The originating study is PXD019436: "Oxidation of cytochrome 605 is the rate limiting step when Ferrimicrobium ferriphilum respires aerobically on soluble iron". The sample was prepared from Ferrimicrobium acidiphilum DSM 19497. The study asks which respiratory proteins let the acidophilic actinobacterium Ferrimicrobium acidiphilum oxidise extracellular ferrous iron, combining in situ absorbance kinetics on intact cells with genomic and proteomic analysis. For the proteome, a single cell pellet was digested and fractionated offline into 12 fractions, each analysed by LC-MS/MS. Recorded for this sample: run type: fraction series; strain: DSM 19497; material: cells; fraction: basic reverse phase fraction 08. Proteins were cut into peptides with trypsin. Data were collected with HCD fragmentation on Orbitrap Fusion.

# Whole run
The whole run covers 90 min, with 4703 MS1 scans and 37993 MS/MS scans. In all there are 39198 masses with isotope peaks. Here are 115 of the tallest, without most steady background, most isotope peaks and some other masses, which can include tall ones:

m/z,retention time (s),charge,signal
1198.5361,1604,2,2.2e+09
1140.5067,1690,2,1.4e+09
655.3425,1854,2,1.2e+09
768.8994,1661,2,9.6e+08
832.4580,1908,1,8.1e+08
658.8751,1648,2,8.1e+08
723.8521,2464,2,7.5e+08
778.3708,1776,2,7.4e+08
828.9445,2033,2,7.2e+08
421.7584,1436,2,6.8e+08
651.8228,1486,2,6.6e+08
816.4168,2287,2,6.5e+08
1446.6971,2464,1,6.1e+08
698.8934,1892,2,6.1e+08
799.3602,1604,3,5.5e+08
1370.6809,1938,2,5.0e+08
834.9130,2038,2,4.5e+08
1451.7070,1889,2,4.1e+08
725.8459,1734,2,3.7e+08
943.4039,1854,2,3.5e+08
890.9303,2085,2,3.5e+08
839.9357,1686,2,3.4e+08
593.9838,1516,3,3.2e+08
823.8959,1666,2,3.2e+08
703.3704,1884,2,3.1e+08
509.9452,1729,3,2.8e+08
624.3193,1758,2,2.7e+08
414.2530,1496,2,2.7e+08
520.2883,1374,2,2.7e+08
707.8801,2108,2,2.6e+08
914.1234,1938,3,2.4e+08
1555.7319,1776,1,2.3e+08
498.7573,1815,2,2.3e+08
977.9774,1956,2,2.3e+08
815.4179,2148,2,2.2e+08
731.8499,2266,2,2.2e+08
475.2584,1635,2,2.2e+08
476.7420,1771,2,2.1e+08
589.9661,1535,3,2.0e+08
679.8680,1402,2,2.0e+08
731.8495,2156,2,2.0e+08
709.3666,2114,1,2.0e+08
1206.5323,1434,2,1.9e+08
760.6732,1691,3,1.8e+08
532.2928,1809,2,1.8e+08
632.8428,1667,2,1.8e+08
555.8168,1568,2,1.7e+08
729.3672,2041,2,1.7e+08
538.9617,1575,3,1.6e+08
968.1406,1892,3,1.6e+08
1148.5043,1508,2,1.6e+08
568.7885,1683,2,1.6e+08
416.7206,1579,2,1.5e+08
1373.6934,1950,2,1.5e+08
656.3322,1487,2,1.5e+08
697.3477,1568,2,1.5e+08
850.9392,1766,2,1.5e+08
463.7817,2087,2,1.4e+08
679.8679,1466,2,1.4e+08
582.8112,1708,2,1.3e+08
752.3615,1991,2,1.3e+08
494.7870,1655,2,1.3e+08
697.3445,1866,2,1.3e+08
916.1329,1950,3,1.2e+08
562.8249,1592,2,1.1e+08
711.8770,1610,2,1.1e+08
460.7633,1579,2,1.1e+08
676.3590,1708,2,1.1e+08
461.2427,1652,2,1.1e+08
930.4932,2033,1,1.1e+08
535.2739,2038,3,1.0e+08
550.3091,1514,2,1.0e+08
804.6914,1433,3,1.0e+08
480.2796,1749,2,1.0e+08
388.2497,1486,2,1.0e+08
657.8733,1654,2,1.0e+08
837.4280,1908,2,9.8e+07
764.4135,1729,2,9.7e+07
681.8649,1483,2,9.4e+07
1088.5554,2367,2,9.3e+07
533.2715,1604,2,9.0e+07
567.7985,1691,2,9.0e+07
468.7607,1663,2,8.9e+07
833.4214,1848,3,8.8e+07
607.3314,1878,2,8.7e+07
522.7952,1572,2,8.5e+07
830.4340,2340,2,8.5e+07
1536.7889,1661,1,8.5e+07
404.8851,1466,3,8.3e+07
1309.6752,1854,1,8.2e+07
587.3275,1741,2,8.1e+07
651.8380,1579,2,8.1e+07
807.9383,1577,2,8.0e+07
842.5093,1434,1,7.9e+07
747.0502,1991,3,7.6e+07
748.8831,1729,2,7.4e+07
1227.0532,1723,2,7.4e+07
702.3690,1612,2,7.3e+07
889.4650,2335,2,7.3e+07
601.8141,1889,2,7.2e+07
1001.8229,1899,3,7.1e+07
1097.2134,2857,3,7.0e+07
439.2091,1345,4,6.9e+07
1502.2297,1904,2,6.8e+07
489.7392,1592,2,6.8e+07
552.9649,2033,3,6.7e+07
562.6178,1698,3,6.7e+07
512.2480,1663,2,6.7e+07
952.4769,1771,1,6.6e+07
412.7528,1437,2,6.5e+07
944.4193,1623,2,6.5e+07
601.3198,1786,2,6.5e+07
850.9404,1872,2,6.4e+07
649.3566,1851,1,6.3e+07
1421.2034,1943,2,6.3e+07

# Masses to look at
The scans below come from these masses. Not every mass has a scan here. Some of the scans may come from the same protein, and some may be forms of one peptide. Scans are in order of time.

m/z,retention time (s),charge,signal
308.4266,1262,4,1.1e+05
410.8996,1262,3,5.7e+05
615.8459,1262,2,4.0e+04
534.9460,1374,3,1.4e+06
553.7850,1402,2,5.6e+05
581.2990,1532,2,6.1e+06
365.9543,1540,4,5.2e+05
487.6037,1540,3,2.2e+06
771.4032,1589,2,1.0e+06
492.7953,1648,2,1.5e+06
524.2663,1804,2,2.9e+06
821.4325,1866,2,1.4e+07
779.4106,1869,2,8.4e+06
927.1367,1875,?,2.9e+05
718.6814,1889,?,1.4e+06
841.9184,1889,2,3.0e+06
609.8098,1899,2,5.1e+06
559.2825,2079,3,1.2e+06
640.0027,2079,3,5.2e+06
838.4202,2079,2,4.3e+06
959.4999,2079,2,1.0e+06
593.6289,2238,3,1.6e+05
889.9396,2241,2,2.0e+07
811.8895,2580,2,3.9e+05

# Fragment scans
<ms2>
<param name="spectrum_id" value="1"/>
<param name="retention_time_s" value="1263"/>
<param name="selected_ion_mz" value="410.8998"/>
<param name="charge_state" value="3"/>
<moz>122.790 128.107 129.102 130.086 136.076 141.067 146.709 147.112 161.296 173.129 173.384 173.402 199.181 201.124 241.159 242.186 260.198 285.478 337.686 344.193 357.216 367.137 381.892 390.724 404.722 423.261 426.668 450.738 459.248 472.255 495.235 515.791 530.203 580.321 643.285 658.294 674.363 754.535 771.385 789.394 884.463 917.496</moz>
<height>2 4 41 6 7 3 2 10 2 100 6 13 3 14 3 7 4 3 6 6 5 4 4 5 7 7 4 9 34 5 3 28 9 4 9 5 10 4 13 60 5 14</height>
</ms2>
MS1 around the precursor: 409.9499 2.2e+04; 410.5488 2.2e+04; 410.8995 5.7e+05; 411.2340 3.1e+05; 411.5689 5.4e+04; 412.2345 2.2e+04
Possible peptides:
1. SIIKDGGHYLK	99%
Source protein: Glutathione import ATP-binding protein GsiA (gsiA2, A0A0D8FYC1)
Assignments: [(147.11, "y_1"), (260.20, "y_2"), (423.26, "y_3"), (674.36, "y_6"), (337.69, "y_6 2+"), (789.39, "y_7"), (917.50, "y_8"), (459.25, "y_8 2+"), (515.79, "y_9 2+"), (344.19, "y_9 3+"), (381.89, "y_10 3+"), (201.12, "b_2"), (404.72, "b_8 2+"), (129.10, "y_1-H2O"), (130.09, "y_1-NH3"), (242.19, "y_2-H2O"), (771.39, "y_7-H2O"), (450.74, "y_8-NH3 2+"), (173.13, "a_2"), (357.22, "internal IKD"), (367.14, "internal DGGH"), (136.08, "Y immonium")]

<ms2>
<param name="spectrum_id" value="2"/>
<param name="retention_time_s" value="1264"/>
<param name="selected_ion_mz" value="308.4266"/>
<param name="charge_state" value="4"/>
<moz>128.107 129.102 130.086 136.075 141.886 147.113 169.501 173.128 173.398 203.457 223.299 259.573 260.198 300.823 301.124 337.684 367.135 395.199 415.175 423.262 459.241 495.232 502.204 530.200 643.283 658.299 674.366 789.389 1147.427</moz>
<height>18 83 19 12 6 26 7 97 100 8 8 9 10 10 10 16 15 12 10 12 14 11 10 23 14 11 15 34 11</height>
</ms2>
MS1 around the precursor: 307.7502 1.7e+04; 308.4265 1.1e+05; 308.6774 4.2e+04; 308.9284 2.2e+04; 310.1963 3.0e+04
Same neutral mass as scan 1, in a different charge state and at about the same time. Shared peaks include scan 1's y_1, y_2, y_3, y_6, y_6 2+, y_7 and y_8 2+.
Possible peptides:
1. SIIKDGGHYLK	99%
Source protein: Glutathione import ATP-binding protein GsiA (gsiA2, A0A0D8FYC1)
Assignments: [(147.11, "y_1"), (260.20, "y_2"), (423.26, "y_3"), (674.37, "y_6"), (337.68, "y_6 2+"), (789.39, "y_7"), (395.20, "y_7 2+"), (459.24, "y_8 2+"), (129.10, "y_1-H2O"), (130.09, "y_1-NH3"), (173.13, "a_2"), (367.14, "internal DGGH"), (415.18, "internal GGHY"), (136.08, "Y immonium")]

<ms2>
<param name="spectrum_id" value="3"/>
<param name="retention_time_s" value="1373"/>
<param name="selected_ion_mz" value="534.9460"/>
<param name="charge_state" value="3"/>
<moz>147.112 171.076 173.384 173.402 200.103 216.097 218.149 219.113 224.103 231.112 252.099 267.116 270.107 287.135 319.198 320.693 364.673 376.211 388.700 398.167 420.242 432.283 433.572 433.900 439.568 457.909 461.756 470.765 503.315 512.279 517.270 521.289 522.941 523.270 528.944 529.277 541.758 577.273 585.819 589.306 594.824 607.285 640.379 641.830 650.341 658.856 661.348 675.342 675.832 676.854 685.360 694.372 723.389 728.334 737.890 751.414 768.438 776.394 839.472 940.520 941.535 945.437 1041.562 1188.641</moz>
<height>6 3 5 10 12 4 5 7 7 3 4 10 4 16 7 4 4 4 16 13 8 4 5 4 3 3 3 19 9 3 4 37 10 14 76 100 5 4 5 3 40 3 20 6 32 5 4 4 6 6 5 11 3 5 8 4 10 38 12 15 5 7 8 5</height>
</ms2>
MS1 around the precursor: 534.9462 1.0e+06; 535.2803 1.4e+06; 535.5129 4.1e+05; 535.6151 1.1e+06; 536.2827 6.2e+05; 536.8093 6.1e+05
Possible peptides:
1. QSAQFTTAQHALTAK	99%
Source protein: non-specific serine/threonine protein kinase (spk1, A0A0D8FWM5)
Assignments: [(147.11, "y_1"), (218.15, "y_2"), (319.20, "y_3"), (432.28, "y_4"), (503.32, "y_5"), (640.38, "y_6"), (320.69, "y_6 2+"), (768.44, "y_7"), (839.47, "y_8"), (420.24, "y_8 2+"), (940.52, "y_9"), (470.77, "y_9 2+"), (1041.56, "y_10"), (521.29, "y_10 2+"), (1188.64, "y_11"), (594.82, "y_11 2+"), (658.86, "y_12 2+"), (439.57, "y_12 3+"), (694.37, "y_13 2+"), (737.89, "y_14 2+"), (216.10, "b_2"), (287.14, "b_3"), (751.41, "y_7-NH3"), (376.21, "y_7-NH3 2+"), (461.76, "y_9-H2O 2+"), (512.28, "y_10-H2O 2+"), (585.82, "y_11-H2O 2+"), (650.34, "y_12-NH3 2+"), (685.36, "y_13-H2O 2+"), (270.11, "b_3-NH3"), (398.17, "b_4-NH3"), (945.44, "b_9-H2O"), (541.76, "b_10-H2O 2+"), (577.27, "b_11-H2O 2+"), (528.94, "precursor-H2O 3+"), (529.28, "precursor-NH3 3+"), (200.10, "internal AQ")]

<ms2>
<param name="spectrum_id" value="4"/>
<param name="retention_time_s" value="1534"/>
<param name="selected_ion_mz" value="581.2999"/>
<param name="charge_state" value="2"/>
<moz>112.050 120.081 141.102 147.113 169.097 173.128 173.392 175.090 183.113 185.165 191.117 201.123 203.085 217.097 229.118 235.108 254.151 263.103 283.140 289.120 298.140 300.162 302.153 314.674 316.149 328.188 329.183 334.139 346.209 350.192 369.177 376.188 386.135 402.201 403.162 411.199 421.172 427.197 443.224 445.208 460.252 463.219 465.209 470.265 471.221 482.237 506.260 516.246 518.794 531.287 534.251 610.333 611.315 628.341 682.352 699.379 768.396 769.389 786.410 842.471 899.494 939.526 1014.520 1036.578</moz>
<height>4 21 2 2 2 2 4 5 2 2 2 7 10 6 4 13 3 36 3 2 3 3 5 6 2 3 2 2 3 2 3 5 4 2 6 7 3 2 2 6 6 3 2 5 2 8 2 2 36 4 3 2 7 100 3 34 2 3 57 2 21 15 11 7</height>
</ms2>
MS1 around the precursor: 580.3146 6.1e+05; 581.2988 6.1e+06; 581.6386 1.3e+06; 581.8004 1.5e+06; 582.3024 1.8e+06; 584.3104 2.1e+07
Possible peptides:
1. FDLSAPANQAK	99%
Source protein: General stress protein 69 (yhdN2, A0A0D8FV13)
Assignments: [(147.11, "y_1"), (346.21, "y_3"), (460.25, "y_4"), (531.29, "y_5"), (628.34, "y_6"), (314.67, "y_6 2+"), (699.38, "y_7"), (350.19, "y_7 2+"), (786.41, "y_8"), (899.49, "y_9"), (1014.52, "y_10"), (263.10, "b_2"), (376.19, "b_3"), (463.22, "b_4"), (534.25, "b_5"), (201.12, "y_2-NH3"), (329.18, "y_3-NH3"), (443.22, "y_4-NH3"), (611.32, "y_6-NH3"), (682.35, "y_7-NH3"), (768.40, "y_8-H2O"), (769.39, "y_8-NH3"), (445.21, "b_4-H2O"), (516.25, "b_5-H2O"), (235.11, "a_2"), (506.26, "a_5"), (141.10, "internal AP-CO"), (169.10, "internal AP"), (229.12, "internal DL"), (283.14, "internal PAN"), (298.14, "internal DLS-H2O"), (316.15, "internal DLS"), (411.20, "internal PANQ"), (482.24, "internal PANQA"), (120.08, "F immonium")]

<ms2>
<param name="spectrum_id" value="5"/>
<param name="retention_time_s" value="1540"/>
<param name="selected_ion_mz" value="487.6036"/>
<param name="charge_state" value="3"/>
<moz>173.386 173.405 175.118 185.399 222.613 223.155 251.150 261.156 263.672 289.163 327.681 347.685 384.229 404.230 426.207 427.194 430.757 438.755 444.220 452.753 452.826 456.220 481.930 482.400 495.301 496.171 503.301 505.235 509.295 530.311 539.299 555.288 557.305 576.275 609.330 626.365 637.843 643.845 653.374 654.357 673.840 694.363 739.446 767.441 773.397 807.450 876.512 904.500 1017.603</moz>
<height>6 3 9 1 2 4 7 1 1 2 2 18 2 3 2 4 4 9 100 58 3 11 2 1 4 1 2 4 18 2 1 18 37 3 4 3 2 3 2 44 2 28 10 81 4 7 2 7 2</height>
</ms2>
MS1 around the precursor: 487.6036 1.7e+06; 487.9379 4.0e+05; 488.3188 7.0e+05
Possible peptides:
1. SRPDVVIHLPGDR	99%
Source protein: DNA recombination protein RmuC (rmuC, A0A0D8FXR2)
Assignments: [(175.12, "y_1"), (444.22, "y_4"), (222.61, "y_4 2+"), (557.31, "y_5"), (694.36, "y_6"), (347.69, "y_6 2+"), (807.45, "y_7"), (404.23, "y_7 2+"), (503.30, "y_9 2+"), (609.33, "y_11 2+"), (456.22, "b_4"), (555.29, "b_5"), (654.36, "b_6"), (327.68, "b_6 2+"), (767.44, "b_7"), (904.50, "b_8"), (452.75, "b_8 2+"), (509.30, "b_9 2+"), (643.85, "b_12 2+"), (426.21, "y_4-H2O"), (427.19, "y_4-NH3"), (626.37, "a_6"), (739.45, "a_7"), (481.93, "precursor-NH3 3+"), (223.16, "internal IH-CO"), (251.15, "internal IH")]

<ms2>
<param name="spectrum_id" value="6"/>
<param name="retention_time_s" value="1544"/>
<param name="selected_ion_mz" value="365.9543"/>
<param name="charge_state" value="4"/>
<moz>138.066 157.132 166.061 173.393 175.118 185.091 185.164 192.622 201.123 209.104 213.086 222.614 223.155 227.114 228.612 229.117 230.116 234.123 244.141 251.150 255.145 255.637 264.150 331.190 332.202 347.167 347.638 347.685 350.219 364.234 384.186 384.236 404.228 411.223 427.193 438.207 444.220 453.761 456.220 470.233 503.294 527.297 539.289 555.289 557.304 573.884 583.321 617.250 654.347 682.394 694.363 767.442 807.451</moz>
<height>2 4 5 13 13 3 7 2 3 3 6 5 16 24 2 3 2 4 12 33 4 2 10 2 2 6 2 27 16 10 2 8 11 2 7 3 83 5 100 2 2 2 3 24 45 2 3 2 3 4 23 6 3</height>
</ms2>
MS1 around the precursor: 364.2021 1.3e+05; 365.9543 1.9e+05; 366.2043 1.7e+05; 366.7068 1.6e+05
Same neutral mass as scan 5, at another charge and at about the same time. The peaks in common include that scan's y_4, y_4 2+, y_5, y_6, y_6 2+, y_7, y_7 2+ and y_9 2+.
Possible peptides:
1. SRPDVVIHLPGDR	99%
Source protein: DNA recombination protein RmuC (rmuC, A0A0D8FXR2)
Assignments: [(175.12, "y_1"), (347.17, "y_3"), (444.22, "y_4"), (222.61, "y_4 2+"), (557.30, "y_5"), (694.36, "y_6"), (347.69, "y_6 2+"), (807.45, "y_7"), (404.23, "y_7 2+"), (453.76, "y_8 2+"), (503.29, "y_9 2+"), (244.14, "b_2"), (456.22, "b_4"), (228.61, "b_4 2+"), (555.29, "b_5"), (767.44, "b_7"), (427.19, "y_4-NH3"), (539.29, "y_5-H2O"), (227.11, "b_2-NH3"), (438.21, "b_4-H2O"), (527.30, "a_5"), (185.09, "internal PD-CO"), (213.09, "internal PD"), (223.16, "internal IH-CO"), (251.15, "internal IH"), (350.22, "internal VIH"), (364.23, "internal IHL"), (411.22, "internal PDVV")]

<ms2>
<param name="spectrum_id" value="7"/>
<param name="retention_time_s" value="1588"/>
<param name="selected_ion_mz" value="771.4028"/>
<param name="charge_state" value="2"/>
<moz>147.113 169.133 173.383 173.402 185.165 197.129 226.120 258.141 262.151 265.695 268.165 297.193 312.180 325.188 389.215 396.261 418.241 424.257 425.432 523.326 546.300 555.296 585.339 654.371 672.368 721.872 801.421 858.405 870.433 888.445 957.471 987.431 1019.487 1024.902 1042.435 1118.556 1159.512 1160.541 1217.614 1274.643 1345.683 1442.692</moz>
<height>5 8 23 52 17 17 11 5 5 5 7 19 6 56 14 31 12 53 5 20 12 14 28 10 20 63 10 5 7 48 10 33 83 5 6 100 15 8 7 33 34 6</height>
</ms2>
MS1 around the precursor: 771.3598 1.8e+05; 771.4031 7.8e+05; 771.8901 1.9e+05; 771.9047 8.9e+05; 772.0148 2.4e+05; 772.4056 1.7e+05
Possible peptides:
1. VPAGVVMSESPVNQK	99%
Source protein: non-specific serine/threonine protein kinase (spk1, A0A0D8FWM5)
Assignments: [(147.11, "y_1"), (389.22, "y_3"), (585.34, "y_5"), (672.37, "y_6"), (801.42, "y_7"), (888.45, "y_8"), (1019.49, "y_9"), (1118.56, "y_10"), (1217.61, "y_11"), (1274.64, "y_12"), (1345.68, "y_13"), (721.87, "y_14 2+"), (197.13, "b_2"), (268.17, "b_3"), (325.19, "b_4"), (424.26, "b_5"), (523.33, "b_6"), (654.37, "b_7"), (870.43, "b_9"), (957.47, "b_10"), (258.14, "y_2-NH3"), (169.13, "a_2"), (297.19, "a_4"), (396.26, "a_5"), (226.12, "internal PAG"), (555.30, "internal PAGVVM")]

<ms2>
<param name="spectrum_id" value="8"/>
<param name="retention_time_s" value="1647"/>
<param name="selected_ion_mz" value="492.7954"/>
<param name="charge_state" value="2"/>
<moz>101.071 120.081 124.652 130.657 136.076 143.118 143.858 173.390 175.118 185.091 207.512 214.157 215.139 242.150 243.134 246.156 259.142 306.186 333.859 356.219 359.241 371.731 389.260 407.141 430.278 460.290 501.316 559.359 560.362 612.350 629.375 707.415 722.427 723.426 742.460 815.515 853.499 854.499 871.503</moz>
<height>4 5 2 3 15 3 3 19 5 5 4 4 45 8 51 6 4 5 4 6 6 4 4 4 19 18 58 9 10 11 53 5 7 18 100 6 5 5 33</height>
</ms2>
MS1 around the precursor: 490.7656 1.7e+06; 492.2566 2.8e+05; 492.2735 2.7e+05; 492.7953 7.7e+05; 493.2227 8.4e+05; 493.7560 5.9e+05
Possible peptides:
1. IELQAAIAR	99%
Source protein: Ribosome-binding factor A (rbfA, A0A0D8FWD9)
Assignments: [(175.12, "y_1"), (246.16, "y_2"), (359.24, "y_3"), (430.28, "y_4"), (501.32, "y_5"), (629.38, "y_6"), (742.46, "y_7"), (371.73, "y_7 2+"), (871.50, "y_8"), (243.13, "b_2"), (356.22, "b_3"), (612.35, "y_6-NH3"), (853.50, "y_8-H2O"), (215.14, "a_2"), (214.16, "internal LQ-CO"), (242.15, "internal LQ"), (101.07, "Q immonium"), (854.50, "y_8-H2O M+1")]

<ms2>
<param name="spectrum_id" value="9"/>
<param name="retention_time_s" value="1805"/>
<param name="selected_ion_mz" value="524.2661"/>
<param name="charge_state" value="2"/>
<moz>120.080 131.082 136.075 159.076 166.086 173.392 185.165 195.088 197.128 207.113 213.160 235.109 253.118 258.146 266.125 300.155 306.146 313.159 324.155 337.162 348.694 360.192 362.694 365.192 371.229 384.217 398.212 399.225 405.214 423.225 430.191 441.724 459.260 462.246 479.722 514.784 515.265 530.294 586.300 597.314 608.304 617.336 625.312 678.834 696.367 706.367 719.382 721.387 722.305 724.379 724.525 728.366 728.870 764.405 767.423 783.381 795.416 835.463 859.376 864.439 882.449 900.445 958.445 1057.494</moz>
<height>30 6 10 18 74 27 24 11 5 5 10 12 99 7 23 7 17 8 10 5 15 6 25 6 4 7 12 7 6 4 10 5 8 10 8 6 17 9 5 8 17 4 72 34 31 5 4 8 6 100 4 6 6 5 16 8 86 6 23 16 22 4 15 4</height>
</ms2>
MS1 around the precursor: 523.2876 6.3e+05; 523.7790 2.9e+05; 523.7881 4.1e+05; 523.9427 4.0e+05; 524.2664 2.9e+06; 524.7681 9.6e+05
Possible peptides:
1. GHAPVYVASF	99%
Source protein: non-specific serine/threonine protein kinase (spk1, A0A0D8FWM5)
Assignments: [(166.09, "y_1"), (253.12, "y_2"), (324.16, "y_3"), (423.23, "y_4"), (195.09, "b_2"), (266.13, "b_3"), (462.25, "b_5"), (625.31, "b_6"), (313.16, "b_6 2+"), (724.38, "b_7"), (362.69, "b_7 2+"), (795.42, "b_8"), (398.21, "b_8 2+"), (882.45, "b_9"), (441.72, "b_9 2+"), (235.11, "y_2-H2O"), (306.15, "y_3-H2O"), (405.21, "y_4-H2O"), (764.41, "y_7-H2O"), (706.37, "b_7-H2O"), (864.44, "b_9-H2O"), (597.31, "a_6"), (767.42, "a_8"), (515.27, "precursor-H2O 2+"), (131.08, "internal AS-CO"), (159.08, "internal AS"), (197.13, "internal PV"), (258.15, "internal VAS"), (360.19, "internal PVY"), (459.26, "internal PVYV"), (530.29, "internal PVYVA"), (120.08, "F immonium"), (136.08, "Y immonium")]

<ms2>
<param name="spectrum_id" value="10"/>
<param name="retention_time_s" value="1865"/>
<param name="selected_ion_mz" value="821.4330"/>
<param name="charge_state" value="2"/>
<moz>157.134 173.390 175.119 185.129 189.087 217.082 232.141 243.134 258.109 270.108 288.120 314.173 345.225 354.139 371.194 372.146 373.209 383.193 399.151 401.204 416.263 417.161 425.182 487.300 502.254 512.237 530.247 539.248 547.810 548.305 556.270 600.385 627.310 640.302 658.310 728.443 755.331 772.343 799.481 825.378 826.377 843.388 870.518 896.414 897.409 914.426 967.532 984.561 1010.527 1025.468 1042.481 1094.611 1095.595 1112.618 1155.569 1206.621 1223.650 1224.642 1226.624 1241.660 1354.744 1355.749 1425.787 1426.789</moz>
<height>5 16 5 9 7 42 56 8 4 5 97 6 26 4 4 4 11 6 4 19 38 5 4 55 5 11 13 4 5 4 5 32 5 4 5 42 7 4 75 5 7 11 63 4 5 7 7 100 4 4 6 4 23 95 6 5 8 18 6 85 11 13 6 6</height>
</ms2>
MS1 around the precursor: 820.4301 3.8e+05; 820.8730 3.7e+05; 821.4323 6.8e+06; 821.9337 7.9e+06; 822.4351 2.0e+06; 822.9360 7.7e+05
Possible peptides:
1. SEALEQNAAQIAAIGR	99%
Source protein: DNA recombination protein RmuC (rmuC, A0A0D8FXR2)
Assignments: [(175.12, "y_1"), (232.14, "y_2"), (345.23, "y_3"), (416.26, "y_4"), (487.30, "y_5"), (600.39, "y_6"), (728.44, "y_7"), (799.48, "y_8"), (870.52, "y_9"), (984.56, "y_10"), (1112.62, "y_11"), (1241.66, "y_12"), (1354.74, "y_13"), (1425.79, "y_14"), (217.08, "b_2"), (288.12, "b_3"), (401.20, "b_4"), (530.25, "b_5"), (658.31, "b_6"), (772.34, "b_7"), (843.39, "b_8"), (914.43, "b_9"), (1042.48, "b_10"), (1155.57, "b_11"), (967.53, "y_10-NH3"), (1095.60, "y_11-NH3"), (548.31, "y_11-NH3 2+"), (1223.65, "y_12-H2O"), (1224.64, "y_12-NH3"), (270.11, "b_3-H2O"), (383.19, "b_4-H2O"), (512.24, "b_5-H2O"), (640.30, "b_6-H2O"), (825.38, "b_8-H2O"), (896.41, "b_9-H2O"), (189.09, "a_2"), (373.21, "a_4"), (502.25, "a_5"), (157.13, "internal AL-CO"), (185.13, "internal AL"), (243.13, "internal LE"), (258.11, "internal EQ"), (314.17, "internal EAL"), (371.19, "internal LEQ"), (1355.75, "y_13 M+1"), (1426.79, "y_14 M+1")]

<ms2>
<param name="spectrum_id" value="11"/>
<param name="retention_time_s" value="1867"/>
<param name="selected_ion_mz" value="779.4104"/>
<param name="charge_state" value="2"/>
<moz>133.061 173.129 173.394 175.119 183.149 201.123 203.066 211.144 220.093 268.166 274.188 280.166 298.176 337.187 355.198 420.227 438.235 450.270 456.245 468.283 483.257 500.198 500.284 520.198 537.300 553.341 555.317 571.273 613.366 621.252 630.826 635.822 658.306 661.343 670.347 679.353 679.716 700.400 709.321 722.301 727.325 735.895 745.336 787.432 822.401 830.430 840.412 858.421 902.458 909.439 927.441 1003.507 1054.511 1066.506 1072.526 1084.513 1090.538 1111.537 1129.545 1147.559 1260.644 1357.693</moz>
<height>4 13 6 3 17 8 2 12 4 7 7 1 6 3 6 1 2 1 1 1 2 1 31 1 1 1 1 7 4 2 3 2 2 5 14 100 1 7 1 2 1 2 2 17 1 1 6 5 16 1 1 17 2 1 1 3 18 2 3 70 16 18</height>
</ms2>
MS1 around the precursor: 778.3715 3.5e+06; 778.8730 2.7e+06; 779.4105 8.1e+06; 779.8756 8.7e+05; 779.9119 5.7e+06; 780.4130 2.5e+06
Possible peptides:
1. SLPLGSTDSSIPQ(deam)VR	95%
Source protein: Sortase family protein (FEAC_29100, A0A0D8FPY8)
Assignments: [(175.12, "y_1"), (274.19, "y_2"), (500.28, "y_4"), (613.37, "y_5"), (700.40, "y_6"), (787.43, "y_7"), (902.46, "y_8"), (1003.51, "y_9"), (1090.54, "y_10"), (1147.56, "y_11"), (1260.64, "y_12"), (630.83, "y_12 2+"), (1357.69, "y_13"), (679.35, "y_13 2+"), (735.90, "y_14 2+"), (201.12, "b_2"), (298.18, "b_3"), (468.28, "b_5"), (555.32, "b_6"), (858.42, "b_9"), (483.26, "y_4-NH3"), (1072.53, "y_10-H2O"), (1129.55, "y_11-H2O"), (670.35, "y_13-H2O 2+"), (280.17, "b_3-H2O"), (450.27, "b_5-H2O"), (537.30, "b_6-H2O"), (840.41, "b_9-H2O"), (927.44, "b_10-H2O"), (173.13, "a_2"), (830.43, "a_9"), (183.15, "internal LP-CO"), (203.07, "internal DS"), (211.14, "internal LP"), (268.17, "internal PLG"), (355.20, "internal PLGS"), (456.25, "internal PLGST"), (571.27, "internal PLGSTD")]

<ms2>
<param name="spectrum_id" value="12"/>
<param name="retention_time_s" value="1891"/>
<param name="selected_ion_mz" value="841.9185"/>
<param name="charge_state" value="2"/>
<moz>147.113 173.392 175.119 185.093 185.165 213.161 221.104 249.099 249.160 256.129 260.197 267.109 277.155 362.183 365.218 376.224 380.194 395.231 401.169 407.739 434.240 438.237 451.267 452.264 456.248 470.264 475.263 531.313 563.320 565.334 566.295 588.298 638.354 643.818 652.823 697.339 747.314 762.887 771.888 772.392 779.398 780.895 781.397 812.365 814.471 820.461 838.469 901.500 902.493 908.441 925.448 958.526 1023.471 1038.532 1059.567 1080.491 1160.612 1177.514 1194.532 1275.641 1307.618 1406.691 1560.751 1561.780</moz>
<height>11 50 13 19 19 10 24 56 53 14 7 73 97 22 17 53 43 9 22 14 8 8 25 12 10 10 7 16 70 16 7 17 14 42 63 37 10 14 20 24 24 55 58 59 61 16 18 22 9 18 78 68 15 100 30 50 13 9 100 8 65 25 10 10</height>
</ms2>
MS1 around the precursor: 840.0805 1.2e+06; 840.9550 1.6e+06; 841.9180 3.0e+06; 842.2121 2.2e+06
Possible peptides:
1. YLVINGDESEPATFK	99%
Source protein: NADH-quinone oxidoreductase subunit 1 (nqo1, A0A0D8FWY3)
Assignments: [(147.11, "y_1"), (395.23, "y_3"), (563.32, "y_5"), (779.40, "y_7"), (908.44, "y_8"), (1023.47, "y_9"), (1080.49, "y_10"), (1194.53, "y_11"), (1307.62, "y_12"), (1406.69, "y_13"), (277.16, "b_2"), (376.22, "b_3"), (1177.51, "y_11-NH3"), (249.16, "a_2")]

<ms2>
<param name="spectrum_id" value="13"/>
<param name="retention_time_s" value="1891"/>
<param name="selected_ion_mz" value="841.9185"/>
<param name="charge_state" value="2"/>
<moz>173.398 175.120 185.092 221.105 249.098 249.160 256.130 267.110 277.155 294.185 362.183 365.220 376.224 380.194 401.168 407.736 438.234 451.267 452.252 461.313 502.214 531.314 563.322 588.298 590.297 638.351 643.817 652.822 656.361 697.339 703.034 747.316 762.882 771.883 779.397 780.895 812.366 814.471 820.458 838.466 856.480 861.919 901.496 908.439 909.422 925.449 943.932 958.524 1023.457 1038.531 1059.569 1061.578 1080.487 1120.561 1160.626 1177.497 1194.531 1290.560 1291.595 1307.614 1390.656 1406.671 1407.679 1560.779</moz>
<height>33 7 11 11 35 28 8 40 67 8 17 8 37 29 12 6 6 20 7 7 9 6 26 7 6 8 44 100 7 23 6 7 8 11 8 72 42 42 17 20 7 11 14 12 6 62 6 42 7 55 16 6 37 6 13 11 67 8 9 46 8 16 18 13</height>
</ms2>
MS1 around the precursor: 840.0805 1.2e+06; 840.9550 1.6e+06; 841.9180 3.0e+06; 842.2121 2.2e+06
Same precursor as scan 12 and at about the same time. Shared peaks include that scan's y_5, y_7, y_8, y_9, y_10, y_11, y_12 and y_13.
Possible peptides:
1. YLVINGDESEPATFK	99%
Source protein: NADH-quinone oxidoreductase subunit 1 (nqo1, A0A0D8FWY3)
Assignments: [(294.19, "y_2"), (563.32, "y_5"), (779.40, "y_7"), (908.44, "y_8"), (1023.46, "y_9"), (1080.49, "y_10"), (1194.53, "y_11"), (1307.61, "y_12"), (1406.67, "y_13"), (277.16, "b_2"), (376.22, "b_3"), (1177.50, "y_11-NH3"), (249.16, "a_2"), (1407.68, "y_13 M+1")]

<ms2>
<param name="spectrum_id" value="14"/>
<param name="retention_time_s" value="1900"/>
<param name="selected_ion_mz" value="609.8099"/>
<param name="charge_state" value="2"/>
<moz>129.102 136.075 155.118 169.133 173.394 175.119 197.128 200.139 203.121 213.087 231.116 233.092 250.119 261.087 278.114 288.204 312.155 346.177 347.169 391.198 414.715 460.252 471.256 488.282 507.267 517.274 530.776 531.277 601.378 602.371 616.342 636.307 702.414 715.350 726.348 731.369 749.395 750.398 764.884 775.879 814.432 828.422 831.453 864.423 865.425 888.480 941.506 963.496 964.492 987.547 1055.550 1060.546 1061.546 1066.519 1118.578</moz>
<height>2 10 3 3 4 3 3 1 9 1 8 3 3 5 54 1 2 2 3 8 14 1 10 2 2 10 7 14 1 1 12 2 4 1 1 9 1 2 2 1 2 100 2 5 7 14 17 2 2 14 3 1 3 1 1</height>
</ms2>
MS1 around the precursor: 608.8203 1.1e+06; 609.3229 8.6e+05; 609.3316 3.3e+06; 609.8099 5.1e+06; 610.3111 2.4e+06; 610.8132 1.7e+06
Possible peptides:
1. YNLPDVGIGDR	99%
Source protein: Sortase family protein (FEAC_29100, A0A0D8FPY8)
Assignments: [(175.12, "y_1"), (347.17, "y_3"), (460.25, "y_4"), (517.27, "y_5"), (616.34, "y_6"), (731.37, "y_7"), (828.42, "y_8"), (414.72, "y_8 2+"), (941.51, "y_9"), (471.26, "y_9 2+"), (1055.55, "y_10"), (278.11, "b_2"), (391.20, "b_3"), (261.09, "b_2-NH3"), (250.12, "a_2"), (213.09, "internal PD"), (312.16, "internal PDV"), (136.08, "Y immonium")]

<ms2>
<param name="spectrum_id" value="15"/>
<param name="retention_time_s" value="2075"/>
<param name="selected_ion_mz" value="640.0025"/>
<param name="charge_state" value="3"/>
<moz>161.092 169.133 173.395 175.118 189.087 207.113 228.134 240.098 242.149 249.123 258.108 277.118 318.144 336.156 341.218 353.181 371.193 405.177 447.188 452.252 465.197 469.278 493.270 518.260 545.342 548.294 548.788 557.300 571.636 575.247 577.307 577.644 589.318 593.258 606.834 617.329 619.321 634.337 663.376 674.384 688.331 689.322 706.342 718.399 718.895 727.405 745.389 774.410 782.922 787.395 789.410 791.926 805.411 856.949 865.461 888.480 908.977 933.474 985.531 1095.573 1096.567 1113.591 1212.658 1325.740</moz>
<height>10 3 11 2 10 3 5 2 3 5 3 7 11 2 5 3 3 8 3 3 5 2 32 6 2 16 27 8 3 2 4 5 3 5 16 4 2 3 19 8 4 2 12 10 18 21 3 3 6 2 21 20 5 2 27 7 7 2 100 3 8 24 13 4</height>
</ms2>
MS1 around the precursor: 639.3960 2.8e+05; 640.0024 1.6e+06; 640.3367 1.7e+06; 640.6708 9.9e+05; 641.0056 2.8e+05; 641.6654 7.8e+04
Possible peptides:
1. TSFEQLVQPVDEELKR	99%
Source protein: DNA recombination protein RmuC (rmuC, A0A0D8FXR2)
Assignments: [(175.12, "y_1"), (545.34, "y_4"), (674.38, "y_5"), (789.41, "y_6"), (888.48, "y_7"), (985.53, "y_8"), (493.27, "y_8 2+"), (1113.59, "y_9"), (557.30, "y_9 2+"), (1212.66, "y_10"), (606.83, "y_10 2+"), (1325.74, "y_11"), (663.38, "y_11 2+"), (727.41, "y_12 2+"), (791.93, "y_13 2+"), (865.46, "y_14 2+"), (577.31, "y_14 3+"), (908.98, "y_15 2+"), (189.09, "b_2"), (336.16, "b_3"), (465.20, "b_4"), (593.26, "b_5"), (706.34, "b_6"), (805.41, "b_7"), (933.47, "b_8"), (1095.57, "y_9-H2O"), (1096.57, "y_9-NH3"), (548.29, "y_9-H2O 2+"), (548.79, "y_9-NH3 2+"), (718.40, "y_12-H2O 2+"), (718.90, "y_12-NH3 2+"), (782.92, "y_13-H2O 2+"), (856.95, "y_14-NH3 2+"), (318.14, "b_3-H2O"), (447.19, "b_4-H2O"), (575.25, "b_5-H2O"), (688.33, "b_6-H2O"), (689.32, "b_6-NH3"), (787.40, "b_7-H2O"), (161.09, "a_2"), (228.13, "internal VQ"), (240.10, "internal EQ-H2O"), (242.15, "internal QL"), (249.12, "internal FE-CO"), (258.11, "internal EQ"), (277.12, "internal FE"), (341.22, "internal QLV"), (353.18, "internal EQL-H2O"), (371.19, "internal EQL"), (405.18, "internal FEQ"), (469.28, "internal QLVQ"), (518.26, "internal FEQL"), (577.64, "y_14 3+ M+1")]

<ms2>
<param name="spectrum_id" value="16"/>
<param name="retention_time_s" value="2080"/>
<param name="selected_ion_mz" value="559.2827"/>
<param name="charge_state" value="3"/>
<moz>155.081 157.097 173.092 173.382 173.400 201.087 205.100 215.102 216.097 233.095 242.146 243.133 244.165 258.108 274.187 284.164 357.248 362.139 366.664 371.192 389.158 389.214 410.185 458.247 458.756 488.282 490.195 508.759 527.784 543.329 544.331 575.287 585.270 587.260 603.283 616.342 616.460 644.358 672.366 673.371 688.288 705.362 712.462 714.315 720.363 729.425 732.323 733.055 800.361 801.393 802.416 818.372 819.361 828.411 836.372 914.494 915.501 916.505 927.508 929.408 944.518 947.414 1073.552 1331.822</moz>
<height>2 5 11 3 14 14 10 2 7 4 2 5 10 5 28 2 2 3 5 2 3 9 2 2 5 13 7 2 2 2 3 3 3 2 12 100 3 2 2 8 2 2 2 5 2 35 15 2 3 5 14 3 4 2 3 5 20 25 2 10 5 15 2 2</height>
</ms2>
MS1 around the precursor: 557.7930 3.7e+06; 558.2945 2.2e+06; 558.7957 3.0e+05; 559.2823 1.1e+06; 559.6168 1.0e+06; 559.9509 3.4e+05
Possible peptides:
1. TMEQLESQLGAVDVR	99%
Source protein: General stress protein 69 (yhdN2, A0A0D8FV13)
Assignments: [(274.19, "y_2"), (389.21, "y_3"), (488.28, "y_4"), (616.34, "y_6"), (729.43, "y_7"), (944.52, "y_9"), (1073.55, "y_10"), (233.10, "b_2"), (362.14, "b_3"), (490.20, "b_4"), (603.28, "b_5"), (732.32, "b_6"), (819.36, "b_7"), (947.41, "b_8"), (585.27, "b_5-H2O"), (714.32, "b_6-H2O"), (929.41, "b_8-H2O"), (205.10, "a_2"), (575.29, "a_5"), (215.10, "internal VD"), (216.10, "internal SQ"), (243.13, "internal LE"), (258.11, "internal EQ"), (371.19, "internal EQL")]

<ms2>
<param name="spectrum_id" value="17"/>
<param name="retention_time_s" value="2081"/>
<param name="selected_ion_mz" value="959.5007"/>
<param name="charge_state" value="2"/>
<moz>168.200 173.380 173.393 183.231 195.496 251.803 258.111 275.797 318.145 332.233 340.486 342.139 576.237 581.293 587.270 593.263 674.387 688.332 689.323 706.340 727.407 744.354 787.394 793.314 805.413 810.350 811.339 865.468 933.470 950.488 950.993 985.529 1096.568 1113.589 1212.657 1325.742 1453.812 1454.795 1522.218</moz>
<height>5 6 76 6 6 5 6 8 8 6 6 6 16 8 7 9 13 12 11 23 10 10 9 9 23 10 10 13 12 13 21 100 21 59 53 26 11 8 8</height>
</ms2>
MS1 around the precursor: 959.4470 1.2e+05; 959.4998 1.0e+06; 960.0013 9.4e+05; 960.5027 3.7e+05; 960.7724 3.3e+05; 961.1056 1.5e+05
The same neutral mass as scan 15, in a different charge state and at about the same time. Shared peaks include that scan's b_8, y_5, y_8, y_9, y_10, y_11, y_12 2+ and y_14 2+.
Possible peptides:
1. TSFEQLVQPVDEELKR	90%
Source protein: DNA recombination protein RmuC (rmuC, A0A0D8FXR2)
Assignments: [(674.39, "y_5"), (985.53, "y_8"), (1113.59, "y_9"), (1212.66, "y_10"), (1325.74, "y_11"), (1453.81, "y_12"), (727.41, "y_12 2+"), (865.47, "y_14 2+"), (593.26, "b_5"), (706.34, "b_6"), (805.41, "b_7"), (933.47, "b_8"), (1096.57, "y_9-NH3"), (318.15, "b_3-H2O"), (576.24, "b_5-NH3"), (688.33, "b_6-H2O"), (689.32, "b_6-NH3"), (787.39, "b_7-H2O"), (950.49, "precursor-H2O 2+"), (950.99, "precursor-NH3 2+"), (258.11, "internal EQ")]

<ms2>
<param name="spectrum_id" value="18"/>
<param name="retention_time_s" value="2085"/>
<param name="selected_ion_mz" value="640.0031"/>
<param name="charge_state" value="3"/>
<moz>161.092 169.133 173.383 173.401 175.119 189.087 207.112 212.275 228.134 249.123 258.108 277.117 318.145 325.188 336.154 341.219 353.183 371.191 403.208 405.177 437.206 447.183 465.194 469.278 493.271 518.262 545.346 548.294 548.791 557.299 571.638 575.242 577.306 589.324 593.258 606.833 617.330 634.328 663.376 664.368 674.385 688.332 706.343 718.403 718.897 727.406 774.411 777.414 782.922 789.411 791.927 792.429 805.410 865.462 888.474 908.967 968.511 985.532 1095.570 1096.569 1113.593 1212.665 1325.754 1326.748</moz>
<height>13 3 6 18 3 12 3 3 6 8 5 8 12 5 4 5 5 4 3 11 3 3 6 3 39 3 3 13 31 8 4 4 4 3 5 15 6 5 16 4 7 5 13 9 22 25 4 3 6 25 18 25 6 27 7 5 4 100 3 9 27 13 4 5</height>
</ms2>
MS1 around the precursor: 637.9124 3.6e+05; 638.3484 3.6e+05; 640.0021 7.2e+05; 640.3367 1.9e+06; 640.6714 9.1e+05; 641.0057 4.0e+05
Same neutral mass as scan 17, at another charge and at about the same time. Recurring here: scan 17's b_7, y_5, y_8, y_9, y_10, y_11, y_12 2+ and y_14 2+.
Possible peptides:
1. TSFEQLVQPVDEELKR	99%
Source protein: DNA recombination protein RmuC (rmuC, A0A0D8FXR2)
Assignments: [(175.12, "y_1"), (545.35, "y_4"), (674.39, "y_5"), (789.41, "y_6"), (888.47, "y_7"), (985.53, "y_8"), (493.27, "y_8 2+"), (1113.59, "y_9"), (557.30, "y_9 2+"), (1212.67, "y_10"), (606.83, "y_10 2+"), (1325.75, "y_11"), (663.38, "y_11 2+"), (727.41, "y_12 2+"), (791.93, "y_13 2+"), (865.46, "y_14 2+"), (577.31, "y_14 3+"), (189.09, "b_2"), (336.15, "b_3"), (465.19, "b_4"), (593.26, "b_5"), (706.34, "b_6"), (805.41, "b_7"), (968.51, "y_8-NH3"), (1096.57, "y_9-NH3"), (548.29, "y_9-H2O 2+"), (548.79, "y_9-NH3 2+"), (718.40, "y_12-H2O 2+"), (718.90, "y_12-NH3 2+"), (782.92, "y_13-H2O 2+"), (318.15, "b_3-H2O"), (575.24, "b_5-H2O"), (688.33, "b_6-H2O"), (161.09, "a_2"), (437.21, "a_4"), (777.41, "a_7"), (634.33, "precursor-NH3 3+"), (228.13, "internal VQ"), (249.12, "internal FE-CO"), (258.11, "internal EQ"), (277.12, "internal FE"), (325.19, "internal VQP"), (341.22, "internal QLV"), (353.18, "internal EQL-H2O"), (371.19, "internal EQL"), (405.18, "internal FEQ"), (469.28, "internal QLVQ"), (518.26, "internal FEQL"), (792.43, "y_13 2+ M+1"), (1326.75, "y_11 M+1")]

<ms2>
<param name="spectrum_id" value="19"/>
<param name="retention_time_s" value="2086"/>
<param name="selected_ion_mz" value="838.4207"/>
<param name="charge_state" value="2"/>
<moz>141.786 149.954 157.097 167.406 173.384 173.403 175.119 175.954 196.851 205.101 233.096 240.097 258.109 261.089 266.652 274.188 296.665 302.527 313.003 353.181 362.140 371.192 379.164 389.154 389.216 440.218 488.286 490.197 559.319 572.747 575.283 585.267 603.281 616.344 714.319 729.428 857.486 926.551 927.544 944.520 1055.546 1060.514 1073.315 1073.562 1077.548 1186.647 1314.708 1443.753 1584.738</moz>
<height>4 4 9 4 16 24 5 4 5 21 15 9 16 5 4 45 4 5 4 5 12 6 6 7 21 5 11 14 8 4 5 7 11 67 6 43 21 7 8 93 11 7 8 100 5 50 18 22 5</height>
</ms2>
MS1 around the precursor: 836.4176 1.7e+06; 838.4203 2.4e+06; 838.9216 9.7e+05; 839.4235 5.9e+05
The same neutral mass as scan 16, in a different charge state and at about the same time. Recurring here: scan 16's b_5, y_2, y_3, y_4, y_6, y_7, y_9 and y_10.
Possible peptides:
1. TMEQLESQLGAVDVR	99%
Source protein: General stress protein 69 (yhdN2, A0A0D8FV13)
Assignments: [(175.12, "y_1"), (274.19, "y_2"), (389.22, "y_3"), (488.29, "y_4"), (559.32, "y_5"), (616.34, "y_6"), (729.43, "y_7"), (857.49, "y_8"), (944.52, "y_9"), (1073.56, "y_10"), (1186.65, "y_11"), (1314.71, "y_12"), (1443.75, "y_13"), (233.10, "b_2"), (362.14, "b_3"), (490.20, "b_4"), (603.28, "b_5"), (1060.51, "b_9"), (1055.55, "y_10-H2O"), (585.27, "b_5-H2O"), (714.32, "b_6-H2O"), (205.10, "a_2"), (575.28, "a_5"), (240.10, "internal EQ-H2O"), (258.11, "internal EQ"), (261.09, "internal ME"), (353.18, "internal EQL-H2O"), (371.19, "internal EQL")]

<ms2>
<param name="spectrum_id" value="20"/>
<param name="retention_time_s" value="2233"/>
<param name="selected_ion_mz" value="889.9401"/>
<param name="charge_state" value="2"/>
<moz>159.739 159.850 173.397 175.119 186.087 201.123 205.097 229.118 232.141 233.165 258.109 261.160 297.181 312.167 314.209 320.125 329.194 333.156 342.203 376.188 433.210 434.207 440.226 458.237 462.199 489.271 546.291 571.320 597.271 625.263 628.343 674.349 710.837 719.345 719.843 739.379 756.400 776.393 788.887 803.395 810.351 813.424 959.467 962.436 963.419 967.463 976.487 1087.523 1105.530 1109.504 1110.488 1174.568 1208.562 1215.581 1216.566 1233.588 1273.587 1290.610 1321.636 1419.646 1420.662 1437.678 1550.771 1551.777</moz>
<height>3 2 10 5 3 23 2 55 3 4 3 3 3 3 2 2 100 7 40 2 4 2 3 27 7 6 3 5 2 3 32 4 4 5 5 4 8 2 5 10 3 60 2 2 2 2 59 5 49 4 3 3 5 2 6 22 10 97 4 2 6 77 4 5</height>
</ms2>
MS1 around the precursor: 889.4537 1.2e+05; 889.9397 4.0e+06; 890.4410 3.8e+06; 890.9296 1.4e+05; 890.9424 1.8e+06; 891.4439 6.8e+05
Possible peptides:
1. DLIFGQEYGQGLEPGR	99%
Source protein: NADH-quinone oxidoreductase subunit 1 (nqo1, A0A0D8FWY3)
Assignments: [(175.12, "y_1"), (232.14, "y_2"), (329.19, "y_3"), (458.24, "y_4"), (571.32, "y_5"), (628.34, "y_6"), (756.40, "y_7"), (813.42, "y_8"), (976.49, "y_9"), (1105.53, "y_10"), (1233.59, "y_11"), (1290.61, "y_12"), (1437.68, "y_13"), (719.35, "y_13 2+"), (1550.77, "y_14"), (229.12, "b_2"), (342.20, "b_3"), (489.27, "b_4"), (546.29, "b_5"), (674.35, "b_6"), (803.40, "b_7"), (1208.56, "b_11"), (1321.64, "b_12"), (312.17, "y_3-NH3"), (440.23, "y_4-H2O"), (739.38, "y_7-NH3"), (959.47, "y_9-NH3"), (1087.52, "y_10-H2O"), (1215.58, "y_11-H2O"), (1216.57, "y_11-NH3"), (1273.59, "y_12-NH3"), (1420.66, "y_13-NH3"), (201.12, "a_2"), (314.21, "a_3"), (186.09, "internal GQ"), (205.10, "internal FG"), (233.17, "internal IF-CO"), (258.11, "internal QE"), (261.16, "internal IF"), (333.16, "internal FGQ"), (462.20, "internal FGQE"), (719.84, "y_13 2+ M+1"), (1551.78, "y_14 M+1")]

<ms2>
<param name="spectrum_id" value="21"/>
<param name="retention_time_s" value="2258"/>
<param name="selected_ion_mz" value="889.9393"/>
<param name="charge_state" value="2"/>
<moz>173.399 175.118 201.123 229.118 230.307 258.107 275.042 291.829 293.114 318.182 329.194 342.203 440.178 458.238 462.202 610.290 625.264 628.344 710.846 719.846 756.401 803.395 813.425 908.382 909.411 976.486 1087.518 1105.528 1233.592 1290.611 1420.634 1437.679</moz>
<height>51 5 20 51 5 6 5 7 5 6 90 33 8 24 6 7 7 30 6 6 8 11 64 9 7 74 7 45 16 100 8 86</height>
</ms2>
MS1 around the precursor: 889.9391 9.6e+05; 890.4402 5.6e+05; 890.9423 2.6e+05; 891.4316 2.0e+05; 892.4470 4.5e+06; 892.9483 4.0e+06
The same precursor as scan 20 and at about the same time. Recurring here: scan 20's y_6, y_7, y_8, y_9, y_10, y_11, y_12 and y_13.
Possible peptides:
1. DLIFGQEYGQGLEPGR	99%
Source protein: NADH-quinone oxidoreductase subunit 1 (nqo1, A0A0D8FWY3)
Assignments: [(175.12, "y_1"), (329.19, "y_3"), (458.24, "y_4"), (628.34, "y_6"), (756.40, "y_7"), (813.43, "y_8"), (976.49, "y_9"), (1105.53, "y_10"), (1233.59, "y_11"), (1290.61, "y_12"), (1437.68, "y_13"), (229.12, "b_2"), (342.20, "b_3"), (803.40, "b_7"), (1087.52, "y_10-H2O"), (201.12, "a_2"), (258.11, "internal QE"), (293.11, "internal EY"), (318.18, "internal IFG"), (462.20, "internal FGQE")]

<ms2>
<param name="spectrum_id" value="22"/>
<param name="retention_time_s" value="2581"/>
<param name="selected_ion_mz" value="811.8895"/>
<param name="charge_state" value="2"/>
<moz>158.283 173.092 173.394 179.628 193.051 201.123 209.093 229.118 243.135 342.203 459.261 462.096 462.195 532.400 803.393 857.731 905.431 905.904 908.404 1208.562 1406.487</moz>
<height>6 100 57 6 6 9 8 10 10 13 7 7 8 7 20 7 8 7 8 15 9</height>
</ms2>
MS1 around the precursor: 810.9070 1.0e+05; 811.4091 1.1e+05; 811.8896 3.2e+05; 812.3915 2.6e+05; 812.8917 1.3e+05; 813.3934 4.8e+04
Against scan 21, the neutral mass is about 156.10 Da lighter. The peaks in common include that scan's b_2, b_3 and b_7. Shifted by that mass: that scan's y_3 to 173.09 (y_2 here).
Possible peptides:
1. DLIFGQEYGQGLEPG	90%
Source protein: NADH-quinone oxidoreductase subunit 1 (nqo1, A0A0D8FWY3)
Assignments: [(173.09, "y_2"), (229.12, "b_2"), (342.20, "b_3"), (803.39, "b_7"), (1208.56, "b_11"), (201.12, "a_2"), (243.14, "internal LE"), (462.20, "internal FGQE")]

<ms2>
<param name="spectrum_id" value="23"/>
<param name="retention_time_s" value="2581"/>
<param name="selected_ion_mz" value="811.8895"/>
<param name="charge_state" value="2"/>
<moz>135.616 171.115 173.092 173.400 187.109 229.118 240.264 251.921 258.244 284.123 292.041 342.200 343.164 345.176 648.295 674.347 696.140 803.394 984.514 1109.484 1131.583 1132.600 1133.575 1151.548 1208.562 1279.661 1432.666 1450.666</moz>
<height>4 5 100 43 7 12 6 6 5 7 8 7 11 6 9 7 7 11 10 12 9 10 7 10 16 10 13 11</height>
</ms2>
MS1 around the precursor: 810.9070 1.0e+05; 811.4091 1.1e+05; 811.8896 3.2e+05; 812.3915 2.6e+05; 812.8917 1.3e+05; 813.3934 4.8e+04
The same precursor as scan 22 and at about the same time. The peaks in common include that scan's b_2, b_3, b_7, b_11 and y_2.
Possible peptides:
1. DLIFGQEYGQGLEPG	99%
Source protein: NADH-quinone oxidoreductase subunit 1 (nqo1, A0A0D8FWY3)
Assignments: [(173.09, "y_2"), (229.12, "b_2"), (342.20, "b_3"), (674.35, "b_6"), (803.39, "b_7"), (1151.55, "b_10"), (1208.56, "b_11"), (1450.67, "b_13"), (284.12, "y_3-H2O"), (1432.67, "b_13-H2O"), (171.12, "internal GL")]

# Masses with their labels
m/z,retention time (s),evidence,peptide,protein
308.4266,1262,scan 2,SIIKDGGHYLK,gsiA2
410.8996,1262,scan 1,SIIKDGGHYLK,gsiA2
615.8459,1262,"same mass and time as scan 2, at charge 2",SIIKDGGHYLK,gsiA2
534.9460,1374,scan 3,QSAQFTTAQHALTAK,spk1
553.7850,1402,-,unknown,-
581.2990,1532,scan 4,FDLSAPANQAK,yhdN2
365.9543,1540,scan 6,SRPDVVIHLPGDR,rmuC
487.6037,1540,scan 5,SRPDVVIHLPGDR,rmuC
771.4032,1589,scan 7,VPAGVVMSESPVNQK,spk1
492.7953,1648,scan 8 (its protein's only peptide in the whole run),IELQAAIAR,rbfA (rests on one peptide)
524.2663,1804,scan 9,GHAPVYVASF,spk1
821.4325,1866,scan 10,SEALEQNAAQIAAIGR,rmuC
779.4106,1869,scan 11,SLPLGSTDSSIPQ(deam)VR,Sortase family protein (A0A0D8FPY8)
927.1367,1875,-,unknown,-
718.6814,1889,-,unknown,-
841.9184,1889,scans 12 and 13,YLVINGDESEPATFK,nqo1
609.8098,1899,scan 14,YNLPDVGIGDR,Sortase family protein (A0A0D8FPY8)
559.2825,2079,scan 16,TMEQLESQLGAVDVR,yhdN2
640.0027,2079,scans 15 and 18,TSFEQLVQPVDEELKR,rmuC
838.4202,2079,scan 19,TMEQLESQLGAVDVR,yhdN2
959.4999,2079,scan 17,TSFEQLVQPVDEELKR,rmuC
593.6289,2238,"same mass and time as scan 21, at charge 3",DLIFGQEYGQGLEPGR,nqo1
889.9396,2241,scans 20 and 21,DLIFGQEYGQGLEPGR,nqo1
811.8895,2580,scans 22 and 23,DLIFGQEYGQGLEPG,nqo1

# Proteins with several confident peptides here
- Scans 3, 7 and 9: 3 peptides of non-specific serine/threonine protein kinase (spk1, A0A0D8FWM5). These scans cover residues 441-465 and 479-493 of its 637 residues.
- Scans 4, 16 and 19: 2 peptides of General stress protein 69 (yhdN2, A0A0D8FV13). These scans cover residues 243-253 and 294-308 of its 350 residues.
- Scans 5, 6, 10, 15, 17 and 18: 3 peptides of DNA recombination protein RmuC (rmuC, A0A0D8FXR2). These scans cover residues 113-128, 215-227 and 336-351 of its 428 residues.
- Scans 11 and 14: 2 peptides of Sortase family protein (FEAC_29100, A0A0D8FPY8). These scans cover residues 44-58 and 126-136 of its 284 residues.
- Scans 12, 13, 20, 21, 22 and 23: 3 peptides of NADH-quinone oxidoreductase subunit 1 (nqo1, A0A0D8FWY3). These scans cover residues 75-89 and 263-278 of its 431 residues.